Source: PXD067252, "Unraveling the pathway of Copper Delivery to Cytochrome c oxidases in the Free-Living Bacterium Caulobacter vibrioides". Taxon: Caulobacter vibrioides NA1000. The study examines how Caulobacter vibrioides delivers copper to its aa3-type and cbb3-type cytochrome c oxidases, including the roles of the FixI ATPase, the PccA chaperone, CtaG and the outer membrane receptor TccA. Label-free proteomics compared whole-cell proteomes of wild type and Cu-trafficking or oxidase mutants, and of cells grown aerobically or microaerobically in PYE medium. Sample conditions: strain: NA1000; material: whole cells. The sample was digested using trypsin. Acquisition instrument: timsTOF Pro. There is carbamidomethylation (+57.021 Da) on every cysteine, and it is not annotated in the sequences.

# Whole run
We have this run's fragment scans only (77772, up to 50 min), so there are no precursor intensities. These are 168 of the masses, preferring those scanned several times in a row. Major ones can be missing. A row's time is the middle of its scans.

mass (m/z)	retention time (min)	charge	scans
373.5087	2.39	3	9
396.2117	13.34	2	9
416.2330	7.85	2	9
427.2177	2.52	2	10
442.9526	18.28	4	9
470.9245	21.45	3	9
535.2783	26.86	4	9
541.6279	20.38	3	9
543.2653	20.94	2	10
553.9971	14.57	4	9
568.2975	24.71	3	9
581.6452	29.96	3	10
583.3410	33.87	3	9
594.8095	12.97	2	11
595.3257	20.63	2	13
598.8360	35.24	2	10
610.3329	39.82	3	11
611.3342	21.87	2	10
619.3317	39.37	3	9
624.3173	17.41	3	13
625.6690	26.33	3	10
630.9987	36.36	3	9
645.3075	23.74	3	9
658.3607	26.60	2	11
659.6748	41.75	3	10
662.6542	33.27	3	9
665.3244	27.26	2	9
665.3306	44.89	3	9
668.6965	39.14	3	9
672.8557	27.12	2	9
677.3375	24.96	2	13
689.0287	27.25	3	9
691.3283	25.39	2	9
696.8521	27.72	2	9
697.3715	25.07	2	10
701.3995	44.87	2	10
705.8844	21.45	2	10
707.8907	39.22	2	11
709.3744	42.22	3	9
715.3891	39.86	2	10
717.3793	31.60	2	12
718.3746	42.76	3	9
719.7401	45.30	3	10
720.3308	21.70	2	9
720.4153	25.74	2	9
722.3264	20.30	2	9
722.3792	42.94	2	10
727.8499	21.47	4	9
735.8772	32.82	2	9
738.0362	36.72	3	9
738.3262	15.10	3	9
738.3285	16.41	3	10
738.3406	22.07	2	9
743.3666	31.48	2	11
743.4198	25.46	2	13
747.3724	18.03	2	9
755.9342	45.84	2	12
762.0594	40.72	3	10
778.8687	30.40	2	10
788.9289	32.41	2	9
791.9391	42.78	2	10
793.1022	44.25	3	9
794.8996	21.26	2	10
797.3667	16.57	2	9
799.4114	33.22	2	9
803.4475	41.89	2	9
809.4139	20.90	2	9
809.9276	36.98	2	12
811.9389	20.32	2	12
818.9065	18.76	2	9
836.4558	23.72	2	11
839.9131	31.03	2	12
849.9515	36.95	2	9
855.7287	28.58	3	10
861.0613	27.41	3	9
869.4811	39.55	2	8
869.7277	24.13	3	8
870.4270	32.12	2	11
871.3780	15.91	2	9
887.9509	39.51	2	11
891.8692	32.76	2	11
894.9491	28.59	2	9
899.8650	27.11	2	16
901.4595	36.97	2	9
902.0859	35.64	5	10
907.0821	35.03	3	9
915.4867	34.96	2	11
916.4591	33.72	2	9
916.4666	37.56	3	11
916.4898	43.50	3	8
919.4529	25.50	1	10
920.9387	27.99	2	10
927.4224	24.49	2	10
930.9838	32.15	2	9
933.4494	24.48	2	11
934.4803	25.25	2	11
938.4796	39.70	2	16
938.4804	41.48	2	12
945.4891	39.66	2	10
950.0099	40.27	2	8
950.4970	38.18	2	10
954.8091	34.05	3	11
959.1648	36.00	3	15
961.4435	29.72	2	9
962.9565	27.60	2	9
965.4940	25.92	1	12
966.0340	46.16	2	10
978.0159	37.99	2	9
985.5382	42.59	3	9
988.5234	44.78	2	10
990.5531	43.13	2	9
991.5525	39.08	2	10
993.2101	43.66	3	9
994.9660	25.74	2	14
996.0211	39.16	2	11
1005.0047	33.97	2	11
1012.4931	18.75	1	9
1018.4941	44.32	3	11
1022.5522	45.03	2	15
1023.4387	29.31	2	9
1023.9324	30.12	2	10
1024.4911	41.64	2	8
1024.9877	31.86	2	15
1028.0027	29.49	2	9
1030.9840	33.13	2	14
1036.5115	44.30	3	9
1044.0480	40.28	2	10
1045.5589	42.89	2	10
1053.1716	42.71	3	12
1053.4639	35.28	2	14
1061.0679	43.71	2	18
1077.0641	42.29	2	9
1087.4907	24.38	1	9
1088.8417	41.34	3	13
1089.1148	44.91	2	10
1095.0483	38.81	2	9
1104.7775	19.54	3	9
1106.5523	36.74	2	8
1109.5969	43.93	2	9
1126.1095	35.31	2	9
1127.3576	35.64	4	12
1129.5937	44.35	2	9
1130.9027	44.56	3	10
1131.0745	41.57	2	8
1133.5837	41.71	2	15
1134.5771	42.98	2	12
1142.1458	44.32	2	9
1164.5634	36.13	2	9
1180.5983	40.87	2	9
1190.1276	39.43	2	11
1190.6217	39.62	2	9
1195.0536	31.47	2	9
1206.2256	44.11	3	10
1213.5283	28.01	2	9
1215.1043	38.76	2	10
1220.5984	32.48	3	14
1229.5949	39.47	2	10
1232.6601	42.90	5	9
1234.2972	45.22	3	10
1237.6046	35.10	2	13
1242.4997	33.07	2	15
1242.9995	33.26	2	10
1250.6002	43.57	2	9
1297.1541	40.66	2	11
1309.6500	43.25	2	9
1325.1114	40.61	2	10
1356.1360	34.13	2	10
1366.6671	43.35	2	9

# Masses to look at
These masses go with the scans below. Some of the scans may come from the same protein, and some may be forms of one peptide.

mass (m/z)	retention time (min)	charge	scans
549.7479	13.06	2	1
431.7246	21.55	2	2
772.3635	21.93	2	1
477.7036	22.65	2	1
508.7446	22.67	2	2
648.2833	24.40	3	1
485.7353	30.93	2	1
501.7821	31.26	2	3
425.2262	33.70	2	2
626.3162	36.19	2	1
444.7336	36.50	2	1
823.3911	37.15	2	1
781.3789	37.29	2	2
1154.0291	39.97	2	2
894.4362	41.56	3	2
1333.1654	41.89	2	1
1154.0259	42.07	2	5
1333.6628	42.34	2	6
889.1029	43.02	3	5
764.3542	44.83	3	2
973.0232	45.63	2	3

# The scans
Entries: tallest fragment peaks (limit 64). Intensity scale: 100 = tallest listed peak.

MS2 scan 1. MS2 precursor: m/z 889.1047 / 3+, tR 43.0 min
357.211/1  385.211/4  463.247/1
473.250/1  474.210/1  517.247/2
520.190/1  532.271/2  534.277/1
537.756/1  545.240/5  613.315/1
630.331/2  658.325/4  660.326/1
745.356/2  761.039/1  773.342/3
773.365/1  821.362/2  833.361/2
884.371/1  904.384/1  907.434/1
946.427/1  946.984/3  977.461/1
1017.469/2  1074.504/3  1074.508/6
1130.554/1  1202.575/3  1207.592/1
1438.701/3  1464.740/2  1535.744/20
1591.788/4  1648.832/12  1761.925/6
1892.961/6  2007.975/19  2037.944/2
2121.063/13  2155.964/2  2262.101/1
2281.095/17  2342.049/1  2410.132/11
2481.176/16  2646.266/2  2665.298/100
Assigned peaks:
y4 532.27
y7 821.36
y9 977.46
y10 1074.51
y10^2 537.76
y11 1202.58
y13 1438.70
y14 1535.74
y15 1648.83
y16 1761.93
y17 1892.96
y17^2 946.98
y18 2007.98
y19 2121.06
y20 2281.10
y21 2410.13
y22 2481.18
b4 385.21
b5 545.24
b6 658.33
b7 773.34
b8 904.38
b9 1017.47
b10 1130.55
b14 1591.79
a4 357.21
a5 517.25
a6 630.33
a7 745.36
parent 2665.30
internal CLDM 520.19
Proposed peptide: LAAECLDMLIPHVQPGVSSDELDR, high, 99%
From: Methionine aminopeptidase (map, A0A0H3C9X3)

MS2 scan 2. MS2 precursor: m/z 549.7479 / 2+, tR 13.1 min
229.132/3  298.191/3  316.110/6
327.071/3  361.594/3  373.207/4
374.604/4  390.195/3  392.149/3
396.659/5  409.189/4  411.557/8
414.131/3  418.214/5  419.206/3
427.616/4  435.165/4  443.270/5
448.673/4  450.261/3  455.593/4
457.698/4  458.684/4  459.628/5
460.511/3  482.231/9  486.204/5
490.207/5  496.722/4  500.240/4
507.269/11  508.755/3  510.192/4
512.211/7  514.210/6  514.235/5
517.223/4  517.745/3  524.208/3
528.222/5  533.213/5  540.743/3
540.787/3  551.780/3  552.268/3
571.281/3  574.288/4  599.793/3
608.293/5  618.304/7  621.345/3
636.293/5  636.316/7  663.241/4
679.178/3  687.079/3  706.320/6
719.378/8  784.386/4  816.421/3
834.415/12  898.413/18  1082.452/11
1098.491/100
Assigned peaks:
y4 507.27
y5 636.32
y7 898.41
y8^2 514.24
b3 316.11
y5-H2O 618.30
y7-CH4SO 834.42
y8-CH4SO^2 482.23
parent-H2O^2 540.74
parent 1098.49
Proposed peptide: AEDFEGM[Oxidation]RK, fairly high, 90%
From: Methionine aminopeptidase (map, A0A0H3C9X3)

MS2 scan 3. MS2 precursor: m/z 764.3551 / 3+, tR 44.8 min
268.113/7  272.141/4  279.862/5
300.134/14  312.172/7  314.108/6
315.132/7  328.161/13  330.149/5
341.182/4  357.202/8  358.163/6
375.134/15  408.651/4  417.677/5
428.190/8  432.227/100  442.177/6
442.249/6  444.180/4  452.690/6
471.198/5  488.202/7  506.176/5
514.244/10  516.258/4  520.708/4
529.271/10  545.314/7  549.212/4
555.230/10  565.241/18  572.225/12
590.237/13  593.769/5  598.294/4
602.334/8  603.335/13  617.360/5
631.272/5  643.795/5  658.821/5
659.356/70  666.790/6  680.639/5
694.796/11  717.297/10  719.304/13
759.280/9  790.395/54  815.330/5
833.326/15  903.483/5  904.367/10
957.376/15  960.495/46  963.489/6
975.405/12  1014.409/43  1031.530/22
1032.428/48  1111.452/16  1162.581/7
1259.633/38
Assigned peaks:
y4 432.23
y5 545.31
y6 602.33
y7 659.36
y8 790.40
y9 903.48
y10 960.50
y11 1031.53
y12 1162.58
y13 1259.63
y14^2 658.82
b3 328.16
b5 590.24
b7 833.33
b8 904.37
b9 975.41
b10 1032.43
b4-NH3 442.18
b5-H2O 572.23
b7-H2O 815.33
b10-H2O 1014.41
b11-H2O 1111.45
internal QDA 315.13
internal MQD 375.13
internal MMQD 506.18
Proposed peptide: QAQMMQDAAGPMAGLMGGLPGMK, high, 99%
From: Nucleoid-associated protein CCNA_00269 (CCNA_00269, B8GYD9)

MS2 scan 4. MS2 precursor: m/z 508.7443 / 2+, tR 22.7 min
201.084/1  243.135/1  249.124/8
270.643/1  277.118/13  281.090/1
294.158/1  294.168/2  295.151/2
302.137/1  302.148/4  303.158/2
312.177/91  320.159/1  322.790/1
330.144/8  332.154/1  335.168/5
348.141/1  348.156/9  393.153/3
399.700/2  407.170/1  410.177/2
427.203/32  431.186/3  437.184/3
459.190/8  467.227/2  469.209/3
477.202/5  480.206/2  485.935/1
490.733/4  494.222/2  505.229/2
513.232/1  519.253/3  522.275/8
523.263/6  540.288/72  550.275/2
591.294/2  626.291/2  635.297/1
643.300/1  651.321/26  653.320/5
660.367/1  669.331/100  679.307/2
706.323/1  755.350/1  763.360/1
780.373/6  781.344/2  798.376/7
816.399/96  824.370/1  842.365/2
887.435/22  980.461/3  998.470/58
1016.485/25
Assigned peaks:
y2 312.18
y3 427.20
y4 540.29
y5 669.33
y5^2 335.17
y6 816.40
y7 887.44
b2 201.08
b3 348.16
b4 477.20
b7 842.37
y2-H2O 294.17
y2-NH3 295.15
y3-NH3 410.18
y4-H2O 522.28
y4-NH3 523.26
y5-H2O 651.32
y6-H2O^2 399.70
b3-H2O 330.14
b4-H2O 459.19
a3 320.16
internal EL 243.14
internal FE-CO 249.12
internal FE 277.12
internal FELD 505.23
Proposed peptide: EAFELDHR, high, 99%
From: TspO protein (CCNA_03369, A0A0H3CEQ4)

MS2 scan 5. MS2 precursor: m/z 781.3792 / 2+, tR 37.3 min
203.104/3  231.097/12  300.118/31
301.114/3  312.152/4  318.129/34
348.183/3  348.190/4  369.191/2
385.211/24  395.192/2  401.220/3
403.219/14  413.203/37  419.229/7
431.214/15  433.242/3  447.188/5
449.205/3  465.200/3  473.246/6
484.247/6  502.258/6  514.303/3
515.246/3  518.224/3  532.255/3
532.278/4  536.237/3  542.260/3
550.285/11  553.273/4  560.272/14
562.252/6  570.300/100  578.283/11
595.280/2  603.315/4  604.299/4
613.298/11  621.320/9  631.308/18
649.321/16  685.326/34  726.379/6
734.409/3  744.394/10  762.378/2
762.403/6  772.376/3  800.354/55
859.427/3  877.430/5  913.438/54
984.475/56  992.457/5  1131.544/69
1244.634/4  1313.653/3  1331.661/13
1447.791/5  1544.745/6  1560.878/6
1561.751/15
Assigned peaks:
y4 473.25
y5 570.30
y6 685.33
y7 800.35
y8 913.44
y9 984.48
y10 1131.54
y11 1244.63
y12 1331.66
b2 231.10
b3 318.13
b4 431.21
b5 578.28
b6 649.32
b7 762.40
b8 877.43
b9 992.46
y3-NH3 369.19
y5-NH3 553.27
y12-H2O 1313.65
b3-H2O 300.12
b4-H2O 413.20
b5-H2O 560.27
b6-H2O 631.31
b7-H2O 744.39
b8-H2O 859.43
a2 203.10
a4 403.22
a5 550.29
a6 621.32
a7 734.41
parent-H2O^2 772.38
parent 1561.75
internal SIF 348.19
internal SIFA 419.23
Proposed peptide: TESIFALDDPSPNR, high, 99%
From: Phenylalanine-4-hydroxylase (phhA, Q9A7V7)

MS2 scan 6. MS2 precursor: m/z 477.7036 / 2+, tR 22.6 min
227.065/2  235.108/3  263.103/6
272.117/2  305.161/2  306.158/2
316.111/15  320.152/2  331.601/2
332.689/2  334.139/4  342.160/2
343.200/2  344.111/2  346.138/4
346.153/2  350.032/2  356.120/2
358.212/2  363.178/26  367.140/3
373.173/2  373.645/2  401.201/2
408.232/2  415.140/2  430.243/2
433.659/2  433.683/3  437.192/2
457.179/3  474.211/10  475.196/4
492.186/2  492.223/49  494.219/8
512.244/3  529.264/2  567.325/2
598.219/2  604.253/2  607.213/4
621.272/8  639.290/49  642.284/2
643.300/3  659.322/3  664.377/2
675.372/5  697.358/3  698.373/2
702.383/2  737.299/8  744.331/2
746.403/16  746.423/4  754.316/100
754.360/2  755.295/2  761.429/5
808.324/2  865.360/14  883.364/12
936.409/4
Relative to scan 2, this peptide measures about 144.09 Da lighter. Shared peaks include that scan's b3. Shifted by that mass: scan 2's y4 to 363.18 (y3 here), y5 to 492.22 (y4 here), y7 to 754.32 (y6 here).
Assigned peaks:
y2 306.16
y3 363.18
y4 492.22
y5 639.29
y5^2 320.15
y6 754.32
y7 883.36
b3 316.11
y3-NH3 346.15
y4-H2O 474.21
y4-NH3 475.20
y5-H2O 621.27
y6-NH3 737.30
y7-H2O 865.36
internal DF-CO 235.11
internal DF 263.10
internal FEG 334.14
Proposed peptide: AEDFEGMR, high, 99%
From: Methionine aminopeptidase (map, A0A0H3C9X3)

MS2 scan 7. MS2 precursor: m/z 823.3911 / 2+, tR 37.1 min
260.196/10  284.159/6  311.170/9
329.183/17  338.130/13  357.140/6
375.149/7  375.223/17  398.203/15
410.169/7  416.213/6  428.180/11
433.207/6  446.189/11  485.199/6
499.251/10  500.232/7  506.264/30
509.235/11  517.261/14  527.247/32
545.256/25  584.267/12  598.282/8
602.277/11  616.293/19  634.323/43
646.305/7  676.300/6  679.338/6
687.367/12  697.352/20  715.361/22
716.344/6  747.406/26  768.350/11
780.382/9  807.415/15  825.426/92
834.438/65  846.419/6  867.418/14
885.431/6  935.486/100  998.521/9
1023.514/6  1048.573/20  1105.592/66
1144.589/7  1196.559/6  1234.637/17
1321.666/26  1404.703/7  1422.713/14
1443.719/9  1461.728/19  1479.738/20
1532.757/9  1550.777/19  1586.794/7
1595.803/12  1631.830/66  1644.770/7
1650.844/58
Assigned peaks:
y6 768.35
y7 867.42
y9 1023.51
y11^2 598.28
b3 338.13
y12-NH3^2 646.31
b4-H2O 433.21
Proposed peptide: SYSLGDGVVSYDDLR, fairly high, 90%
From: Lipoprotein (CCNA_02021, A0A0H3CAX4)

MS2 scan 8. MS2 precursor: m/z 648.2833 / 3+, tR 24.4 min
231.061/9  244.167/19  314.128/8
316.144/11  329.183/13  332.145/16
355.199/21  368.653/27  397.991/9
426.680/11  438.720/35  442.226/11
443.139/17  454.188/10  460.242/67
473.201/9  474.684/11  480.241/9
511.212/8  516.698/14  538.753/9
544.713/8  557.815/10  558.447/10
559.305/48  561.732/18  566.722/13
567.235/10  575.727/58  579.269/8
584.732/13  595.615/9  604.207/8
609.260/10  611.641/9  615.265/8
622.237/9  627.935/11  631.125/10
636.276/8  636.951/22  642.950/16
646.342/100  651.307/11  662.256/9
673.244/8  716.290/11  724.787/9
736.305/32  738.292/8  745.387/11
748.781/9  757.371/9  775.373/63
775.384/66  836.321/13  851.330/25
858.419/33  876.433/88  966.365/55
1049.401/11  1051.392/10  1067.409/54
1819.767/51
Assigned peaks:
y2 244.17
y4 460.24
y5 559.31
y6 646.34
y7 775.38
y8 876.43
y8^2 438.72
b6 736.31
b6^2 368.65
b7 851.33
b8 966.37
b9 1067.41
b10^2 584.73
y3-H2O 355.20
y4-H2O 442.23
y7-H2O 757.37
y8-H2O 858.42
y9-H2O^2 480.24
b8-H2O^2 474.68
b9-H2O 1049.40
b10-H2O^2 575.73
internal DD 231.06
internal TTE 332.15
Proposed peptide: MRDGFEDDTTESVSEPK, high, 99%
From: Zinc metallohydrolase, glyoxalase II family (CCNA_00399, A0A0H3C3I8)

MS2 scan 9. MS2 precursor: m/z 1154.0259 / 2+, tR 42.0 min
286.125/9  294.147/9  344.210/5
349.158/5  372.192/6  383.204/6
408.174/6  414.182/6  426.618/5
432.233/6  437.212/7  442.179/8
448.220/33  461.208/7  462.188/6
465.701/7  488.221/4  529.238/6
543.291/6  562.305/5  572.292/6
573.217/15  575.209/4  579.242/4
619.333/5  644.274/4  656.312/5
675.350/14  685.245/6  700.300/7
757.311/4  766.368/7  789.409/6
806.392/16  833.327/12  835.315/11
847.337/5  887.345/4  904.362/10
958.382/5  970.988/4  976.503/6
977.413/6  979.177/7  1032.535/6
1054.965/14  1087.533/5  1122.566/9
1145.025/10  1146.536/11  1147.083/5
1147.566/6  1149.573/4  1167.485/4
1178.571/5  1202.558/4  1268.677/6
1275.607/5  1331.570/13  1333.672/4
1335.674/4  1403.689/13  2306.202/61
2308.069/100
Relative to scan 3, this peptide measures about 15.99 Da heavier. Recurring here: scan 3's b7 and b8. Shifted by that mass: scan 3's y4 to 448.22, y7 to 675.35, y8 to 806.39, y10 to 976.50, y12 to 1178.57.
Assigned peaks:
y2 294.15
y4 448.22
y7 675.35
y8 806.39
y10 976.50
y12 1178.57
y13 1275.61
y15 1403.69
b7 833.33
b8 904.36
b13 1331.57
b4-NH3 442.18
b5-NH3 573.22
b6-H2O 700.30
b8-NH3 887.35
b9-NH3 958.38
parent-H2O^2 1145.03
Proposed peptide: QAQMMQDAAGPMAGLMGGLPGM[Oxidation]K, fairly high, 90%
From: Nucleoid-associated protein CCNA_00269 (CCNA_00269, B8GYD9)

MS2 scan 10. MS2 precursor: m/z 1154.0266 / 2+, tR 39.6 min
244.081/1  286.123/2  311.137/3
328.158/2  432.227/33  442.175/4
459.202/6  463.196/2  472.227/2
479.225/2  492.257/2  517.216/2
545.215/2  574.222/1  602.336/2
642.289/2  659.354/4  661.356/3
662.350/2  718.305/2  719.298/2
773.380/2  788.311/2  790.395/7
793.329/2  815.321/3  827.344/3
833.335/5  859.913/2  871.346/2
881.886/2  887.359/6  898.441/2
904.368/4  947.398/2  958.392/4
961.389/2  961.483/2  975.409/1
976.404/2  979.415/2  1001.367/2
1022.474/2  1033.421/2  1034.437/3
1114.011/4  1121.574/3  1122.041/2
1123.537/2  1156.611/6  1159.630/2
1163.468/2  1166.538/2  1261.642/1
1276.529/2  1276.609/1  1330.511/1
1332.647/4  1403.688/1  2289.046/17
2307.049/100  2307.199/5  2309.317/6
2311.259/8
The same precursor as scan 9, but 2 min earlier. A modification may sit on another residue here, which would move the fragments between the two sites. Shared peaks include that scan's b7, b8 and y15.
Assigned peaks:
y4 432.23
y6 602.34
y7 659.35
y8 790.40
y14 1332.65
y15 1403.69
b3 328.16
b4 459.20
b6 718.31
b7 833.34
b8 904.37
b9 975.41
b12 1276.53
y8-NH3 773.38
b3-NH3 311.14
b4-NH3 442.18
b7-H2O 815.32
b9-NH3 958.39
b13-NH3 1330.51
parent 2307.05
internal PGM 286.12
b9+i 976.40
Proposed peptide: QAQMMQDAAGPM[Oxidation]AGLMGGLPGMK, high, 99%
From: Nucleoid-associated protein CCNA_00269 (CCNA_00269, B8GYD9)

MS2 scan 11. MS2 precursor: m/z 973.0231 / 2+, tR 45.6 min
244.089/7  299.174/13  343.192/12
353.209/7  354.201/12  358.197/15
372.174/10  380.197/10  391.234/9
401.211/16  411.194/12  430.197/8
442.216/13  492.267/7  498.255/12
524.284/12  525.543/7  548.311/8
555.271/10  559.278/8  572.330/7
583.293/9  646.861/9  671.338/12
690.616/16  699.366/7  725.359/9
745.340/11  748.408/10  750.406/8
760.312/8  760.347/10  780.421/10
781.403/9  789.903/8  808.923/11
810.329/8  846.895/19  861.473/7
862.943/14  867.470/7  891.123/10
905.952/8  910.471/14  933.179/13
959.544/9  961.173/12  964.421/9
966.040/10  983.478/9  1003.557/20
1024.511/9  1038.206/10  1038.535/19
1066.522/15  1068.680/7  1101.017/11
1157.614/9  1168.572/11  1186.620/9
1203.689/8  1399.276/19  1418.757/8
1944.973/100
Assigned peaks:
y3 401.21
y6 748.41
y7 861.47
y9 1003.56
y11 1203.69
b8 671.34
Proposed peptide: TIAEGAGAASLAALLAYPER, fairly high, 90%
From: L-threonine dehydratase catabolic TdcB (CCNA_03750, A0A0H3CE74)

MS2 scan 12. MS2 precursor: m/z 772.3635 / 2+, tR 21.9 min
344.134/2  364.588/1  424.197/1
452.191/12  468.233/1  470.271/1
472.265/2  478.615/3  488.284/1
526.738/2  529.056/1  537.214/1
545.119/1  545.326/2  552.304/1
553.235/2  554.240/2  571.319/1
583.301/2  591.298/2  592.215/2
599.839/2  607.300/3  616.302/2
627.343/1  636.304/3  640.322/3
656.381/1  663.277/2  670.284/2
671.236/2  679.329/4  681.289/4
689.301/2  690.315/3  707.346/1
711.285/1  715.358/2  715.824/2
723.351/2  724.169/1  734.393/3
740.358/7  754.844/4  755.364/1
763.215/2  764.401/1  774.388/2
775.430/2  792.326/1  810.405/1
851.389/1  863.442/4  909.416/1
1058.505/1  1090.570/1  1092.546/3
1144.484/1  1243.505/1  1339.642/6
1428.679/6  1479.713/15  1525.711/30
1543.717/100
Assigned peaks:
y4 488.28
y6 734.39
y7 863.44
y9 1092.55
y11^2 679.33
y12 1428.68
b4 452.19
b5 553.24
b6 681.29
b8 909.42
y4-H2O 470.27
y5-CH4SO 571.32
y11-H2O 1339.64
b6-H2O 663.28
b7-H2O 792.33
a4 424.20
parent 1543.72
Proposed peptide: DAQHTQEVM[Oxidation]EALR, high, 99%
From: L-threonine dehydratase catabolic TdcB (CCNA_03750, A0A0H3CE74)

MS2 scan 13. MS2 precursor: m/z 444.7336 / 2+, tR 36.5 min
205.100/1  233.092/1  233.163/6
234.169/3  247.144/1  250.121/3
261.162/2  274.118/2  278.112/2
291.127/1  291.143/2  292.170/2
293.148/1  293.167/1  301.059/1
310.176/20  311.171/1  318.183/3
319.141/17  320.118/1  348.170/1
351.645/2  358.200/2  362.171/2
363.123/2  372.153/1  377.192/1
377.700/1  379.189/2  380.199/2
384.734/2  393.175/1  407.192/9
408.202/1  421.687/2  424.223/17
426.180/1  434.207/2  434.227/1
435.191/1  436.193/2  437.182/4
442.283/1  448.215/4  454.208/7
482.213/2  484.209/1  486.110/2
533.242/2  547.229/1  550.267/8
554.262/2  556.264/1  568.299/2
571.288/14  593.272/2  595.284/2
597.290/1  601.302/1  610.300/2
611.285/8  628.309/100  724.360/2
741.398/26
Assigned peaks: none
Proposed peptide: no confident match

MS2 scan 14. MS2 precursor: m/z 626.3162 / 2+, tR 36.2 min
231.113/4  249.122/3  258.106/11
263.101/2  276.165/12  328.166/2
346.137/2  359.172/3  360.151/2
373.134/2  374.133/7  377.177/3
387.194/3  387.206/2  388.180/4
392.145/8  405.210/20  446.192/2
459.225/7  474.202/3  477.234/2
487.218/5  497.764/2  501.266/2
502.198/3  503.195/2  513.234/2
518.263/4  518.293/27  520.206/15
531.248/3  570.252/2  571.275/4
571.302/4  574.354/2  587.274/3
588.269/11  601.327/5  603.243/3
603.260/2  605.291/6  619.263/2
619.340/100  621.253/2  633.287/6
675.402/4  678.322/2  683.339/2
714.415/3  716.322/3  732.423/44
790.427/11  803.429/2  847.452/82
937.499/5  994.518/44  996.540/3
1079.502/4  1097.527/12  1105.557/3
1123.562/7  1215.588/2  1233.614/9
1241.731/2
Assigned peaks:
y2 276.17
y3 405.21
y4 518.29
y5 619.34
y6 732.42
y7 847.45
y8 994.52
y8^2 497.76
y9 1123.56
b3 258.11
b5 520.21
b6 633.29
y3-H2O 387.19
y3-NH3 388.18
y4-NH3 501.27
y5-H2O 601.33
y6-H2O 714.42
y9-H2O 1105.56
b5-H2O 502.20
b7-H2O 716.32
a6 605.29
internal FD 263.10
internal EFD-H2O 374.13
internal EFD 392.15
internal FDIT 477.23
Proposed peptide: GAEFDITIETR, high, 99%
From: L-threonine dehydratase catabolic TdcB (CCNA_03750, A0A0H3CE74)

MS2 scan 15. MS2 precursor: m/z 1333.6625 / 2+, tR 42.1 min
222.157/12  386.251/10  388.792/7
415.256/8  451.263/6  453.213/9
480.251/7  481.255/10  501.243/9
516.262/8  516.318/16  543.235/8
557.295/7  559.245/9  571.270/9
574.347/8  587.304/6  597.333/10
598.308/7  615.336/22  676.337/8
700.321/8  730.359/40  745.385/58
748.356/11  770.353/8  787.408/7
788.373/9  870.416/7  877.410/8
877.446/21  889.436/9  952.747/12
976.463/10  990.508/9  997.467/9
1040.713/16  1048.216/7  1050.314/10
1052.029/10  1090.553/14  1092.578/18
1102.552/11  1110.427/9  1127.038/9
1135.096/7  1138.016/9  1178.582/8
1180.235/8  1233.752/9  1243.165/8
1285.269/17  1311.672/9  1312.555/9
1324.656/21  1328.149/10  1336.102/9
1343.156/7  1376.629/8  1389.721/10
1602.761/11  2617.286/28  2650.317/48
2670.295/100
Assigned peaks:
y4 516.32
y7 745.39
y10 1090.55
y13 1389.72
b5 516.26
b6 615.34
b7 730.36
b15 1376.63
b6-H2O 597.33
b9-H2O 870.42
parent-H2O^2 1324.66
internal TVTL 415.26
Proposed peptide: LAETTVDGTSGGGMVTVTLMGN[Deamidated]GELVR, medium, 70%
From: Nucleoid-associated protein CCNA_00269 (CCNA_00269, B8GYD9), if the peptide is right

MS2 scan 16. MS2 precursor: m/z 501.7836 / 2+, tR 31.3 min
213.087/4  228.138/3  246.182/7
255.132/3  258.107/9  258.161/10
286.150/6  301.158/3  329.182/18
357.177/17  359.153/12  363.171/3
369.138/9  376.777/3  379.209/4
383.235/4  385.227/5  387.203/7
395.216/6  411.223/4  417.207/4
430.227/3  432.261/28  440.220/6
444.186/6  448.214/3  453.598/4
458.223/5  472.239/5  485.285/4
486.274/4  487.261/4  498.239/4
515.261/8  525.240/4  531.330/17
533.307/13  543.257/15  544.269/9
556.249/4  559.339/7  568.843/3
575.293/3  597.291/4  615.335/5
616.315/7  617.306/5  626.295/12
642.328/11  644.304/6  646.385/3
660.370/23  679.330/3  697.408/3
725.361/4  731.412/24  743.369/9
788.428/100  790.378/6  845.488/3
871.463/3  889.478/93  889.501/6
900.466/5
Assigned peaks:
y2 246.18
y3 432.26
y4 531.33
y5 660.37
y6 731.41
y7 788.43
y8 889.48
b5 472.24
y8-H2O 871.46
internal GAE 258.11
internal GAEV 357.18
internal TGAE 359.15
Proposed peptide: ITGAEVWVK, high, 99%
From: L-threonine dehydratase catabolic TdcB (CCNA_03750, A0A0H3CE74)

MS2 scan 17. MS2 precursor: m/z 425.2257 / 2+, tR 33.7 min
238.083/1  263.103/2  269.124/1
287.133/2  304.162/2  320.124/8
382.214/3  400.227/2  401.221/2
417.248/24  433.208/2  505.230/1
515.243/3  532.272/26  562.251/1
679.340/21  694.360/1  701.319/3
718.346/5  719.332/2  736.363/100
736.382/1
Assigned peaks:
y2 304.16
y3 417.25
y4 532.27
y5 679.34
y6 736.36
b4 433.21
y2-NH3 287.13
y4-NH3 515.24
y6-H2O 718.35
y6-NH3 719.33
internal FD 263.10
internal GFD 320.12
internal FDLE 505.23
Proposed peptide: IGFDLER, high, 99%
From: Phenylalanine-4-hydroxylase (phhA, Q9A7V7)

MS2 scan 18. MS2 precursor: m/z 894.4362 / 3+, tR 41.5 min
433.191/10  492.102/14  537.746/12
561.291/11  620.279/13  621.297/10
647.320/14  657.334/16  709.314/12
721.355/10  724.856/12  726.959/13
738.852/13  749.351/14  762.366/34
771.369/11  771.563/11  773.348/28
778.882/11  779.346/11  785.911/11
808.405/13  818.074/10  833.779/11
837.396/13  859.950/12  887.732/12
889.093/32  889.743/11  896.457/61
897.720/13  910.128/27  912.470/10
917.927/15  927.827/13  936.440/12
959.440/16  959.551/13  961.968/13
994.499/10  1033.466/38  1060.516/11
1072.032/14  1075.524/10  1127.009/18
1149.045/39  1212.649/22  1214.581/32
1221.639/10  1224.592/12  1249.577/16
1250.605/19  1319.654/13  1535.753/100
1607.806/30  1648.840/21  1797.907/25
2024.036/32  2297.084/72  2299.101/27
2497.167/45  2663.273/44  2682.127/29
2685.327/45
Relative to scan 1, the neutral mass is about 15.99 Da heavier. Shared peaks include scan 1's b7, y14 and y15. Shifted by that mass: scan 1's b9 to 1033.47, b14 to 1607.81, y20 to 2297.08, y22 to 2497.17.
Assigned peaks:
y14 1535.75
y15 1648.84
y20 2297.08
y20^2 1149.05
y22 2497.17
b7 773.35
b9 1033.47
b14 1607.81
b20^2 1075.52
y9-H2O 959.44
y19-NH3^2 1060.52
Proposed peptide: LAAECLDM[Oxidation]LIPHVQPGVSSDELDR, fairly high, 90%
From: Methionine aminopeptidase (map, A0A0H3C9X3)

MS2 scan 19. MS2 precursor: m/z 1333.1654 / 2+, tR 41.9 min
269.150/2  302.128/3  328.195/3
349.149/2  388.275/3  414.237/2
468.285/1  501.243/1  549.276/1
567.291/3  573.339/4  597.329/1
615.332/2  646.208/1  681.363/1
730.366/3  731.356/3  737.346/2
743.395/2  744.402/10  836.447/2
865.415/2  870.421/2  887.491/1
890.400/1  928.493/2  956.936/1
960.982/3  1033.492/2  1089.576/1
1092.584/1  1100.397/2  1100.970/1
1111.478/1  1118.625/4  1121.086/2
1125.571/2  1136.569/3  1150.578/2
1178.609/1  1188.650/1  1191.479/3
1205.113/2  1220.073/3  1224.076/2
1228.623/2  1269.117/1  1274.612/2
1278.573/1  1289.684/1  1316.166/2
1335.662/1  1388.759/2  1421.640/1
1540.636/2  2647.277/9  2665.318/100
Assigned peaks:
y5 573.34
y7 744.40
y10 1089.58
y11 1188.65
y12 1289.68
y13 1388.76
b6 615.33
b7 730.37
b6-H2O 597.33
b9-H2O 870.42
parent 2665.32
Proposed peptide: LAETTVDGTSGGGMVTVTLMGNGELVR, fairly high, 90%
From: Nucleoid-associated protein CCNA_00269 (CCNA_00269, B8GYD9)

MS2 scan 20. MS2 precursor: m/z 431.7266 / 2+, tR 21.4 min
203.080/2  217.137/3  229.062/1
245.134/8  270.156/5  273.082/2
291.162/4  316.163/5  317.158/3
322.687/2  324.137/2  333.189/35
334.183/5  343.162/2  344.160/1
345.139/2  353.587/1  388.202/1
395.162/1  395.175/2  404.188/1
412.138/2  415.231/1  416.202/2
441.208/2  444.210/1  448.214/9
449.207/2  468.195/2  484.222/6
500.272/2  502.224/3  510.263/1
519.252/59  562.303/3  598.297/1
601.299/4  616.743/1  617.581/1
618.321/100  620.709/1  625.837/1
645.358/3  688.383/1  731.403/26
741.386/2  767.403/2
Assigned peaks:
y3 333.19
y4 448.21
y5 519.25
y6 618.32
y7 731.40
b2 245.13
y3-NH3 316.16
y5-NH3 502.22
y6-NH3 601.30
a2 217.14
internal ADTG 345.14
Proposed peptide: MLVADTGR, high, 99%
From: Zinc metallohydrolase, glyoxalase II family (CCNA_00399, A0A0H3C3I8)

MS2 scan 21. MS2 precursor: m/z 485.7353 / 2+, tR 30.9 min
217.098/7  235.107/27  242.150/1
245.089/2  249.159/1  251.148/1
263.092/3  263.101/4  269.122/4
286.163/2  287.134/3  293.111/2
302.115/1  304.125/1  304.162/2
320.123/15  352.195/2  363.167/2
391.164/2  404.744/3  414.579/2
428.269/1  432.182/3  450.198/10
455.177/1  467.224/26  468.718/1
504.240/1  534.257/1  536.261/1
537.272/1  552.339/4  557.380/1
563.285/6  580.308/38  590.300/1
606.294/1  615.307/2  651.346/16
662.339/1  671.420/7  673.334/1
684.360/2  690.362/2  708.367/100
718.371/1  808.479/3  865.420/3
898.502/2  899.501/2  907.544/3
Assigned peaks:
y2 304.16
y3 467.22
y4 580.31
y5 651.35
y6 708.37
b2 263.10
b3 320.12
b4 391.16
b5 504.24
y2-NH3 287.13
y3-NH3 450.20
y4-NH3 563.29
y6-H2O 690.36
b2-H2O 245.09
b3-H2O 302.12
a2 235.11
a4 363.17
internal GAI 242.15
internal YE 293.11
Proposed peptide: DFGAIYER, high, 99%
From: Phenylalanine-4-hydroxylase (phhA, Q9A7V7)
Further peaks fit a co-eluting peptide: TLHPVVHGGLLGVR, charge 3, m/z 485.62; its peaks: b3 352.20, y5 557.38, y7 671.42, y8 808.48, y9 907.54

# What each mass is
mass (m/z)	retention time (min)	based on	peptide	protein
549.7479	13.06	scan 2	AEDFEGM[Oxidation]RK	map
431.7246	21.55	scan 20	MLVADTGR	Zinc metallohydrolase, glyoxalase II family (A0A0H3C3I8)
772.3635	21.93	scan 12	DAQHTQEVM[Oxidation]EALR	L-threonine dehydratase catabolic TdcB (A0A0H3CE74)
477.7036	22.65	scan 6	AEDFEGMR	map
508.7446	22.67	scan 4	EAFELDHR	TspO protein (A0A0H3CEQ4)
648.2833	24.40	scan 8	MRDGFEDDTTESVSEPK	Zinc metallohydrolase, glyoxalase II family (A0A0H3C3I8)
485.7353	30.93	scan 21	DFGAIYER	phhA
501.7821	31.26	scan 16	ITGAEVWVK	L-threonine dehydratase catabolic TdcB (A0A0H3CE74)
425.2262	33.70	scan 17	IGFDLER	phhA
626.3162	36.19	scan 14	GAEFDITIETR	L-threonine dehydratase catabolic TdcB (A0A0H3CE74)
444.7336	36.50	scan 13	unknown	-
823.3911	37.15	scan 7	SYSLGDGVVSYDDLR	Lipoprotein (A0A0H3CAX4)
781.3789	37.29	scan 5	TESIFALDDPSPNR	phhA
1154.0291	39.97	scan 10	QAQMMQDAAGPM[Oxidation]AGLMGGLPGMK	CCNA_00269
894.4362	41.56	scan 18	LAAECLDM[Oxidation]LIPHVQPGVSSDELDR	map
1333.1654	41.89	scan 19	LAETTVDGTSGGGMVTVTLMGNGELVR	CCNA_00269
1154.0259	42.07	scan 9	QAQMMQDAAGPMAGLMGGLPGM[Oxidation]K	CCNA_00269
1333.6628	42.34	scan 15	LAETTVDGTSGGGMVTVTLMGN[Deamidated]GELVR (uncertain)	CCNA_00269, if the peptide is right
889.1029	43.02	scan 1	LAAECLDMLIPHVQPGVSSDELDR	map
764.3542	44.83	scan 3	QAQMMQDAAGPMAGLMGGLPGMK	CCNA_00269
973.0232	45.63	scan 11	TIAEGAGAASLAALLAYPER	L-threonine dehydratase catabolic TdcB (A0A0H3CE74)

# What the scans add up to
- Scans 1, 2, 6 and 18: 3 peptides of Methionine aminopeptidase (map, A0A0H3C9X3). These scans cover residues 23-31 and 35-58 of its 276 residues.
- Scans 3, 9, 10 and 19: 2 peptides of Nucleoid-associated protein CCNA_00269 (CCNA_00269, B8GYD9). These scans cover residues 25-51 and 86-108 of its 109 residues. Scan 15 may belong here too.
- Scans 5, 17 and 21: 3 peptides of Phenylalanine-4-hydroxylase (phhA, Q9A7V7). These scans cover residues 197-217 and 248-255 of its 294 residues.
- Scans 8 and 20: 2 peptides of Zinc metallohydrolase, glyoxalase II family (CCNA_00399, A0A0H3C3I8). These scans cover residues 1-17 and 137-144 of its 365 residues.
- Scans 11, 12, 14 and 16: 4 peptides of L-threonine dehydratase catabolic TdcB (CCNA_03750, A0A0H3CE74). These scans cover residues 33-41, 271-290 and 368-391 of its 400 residues.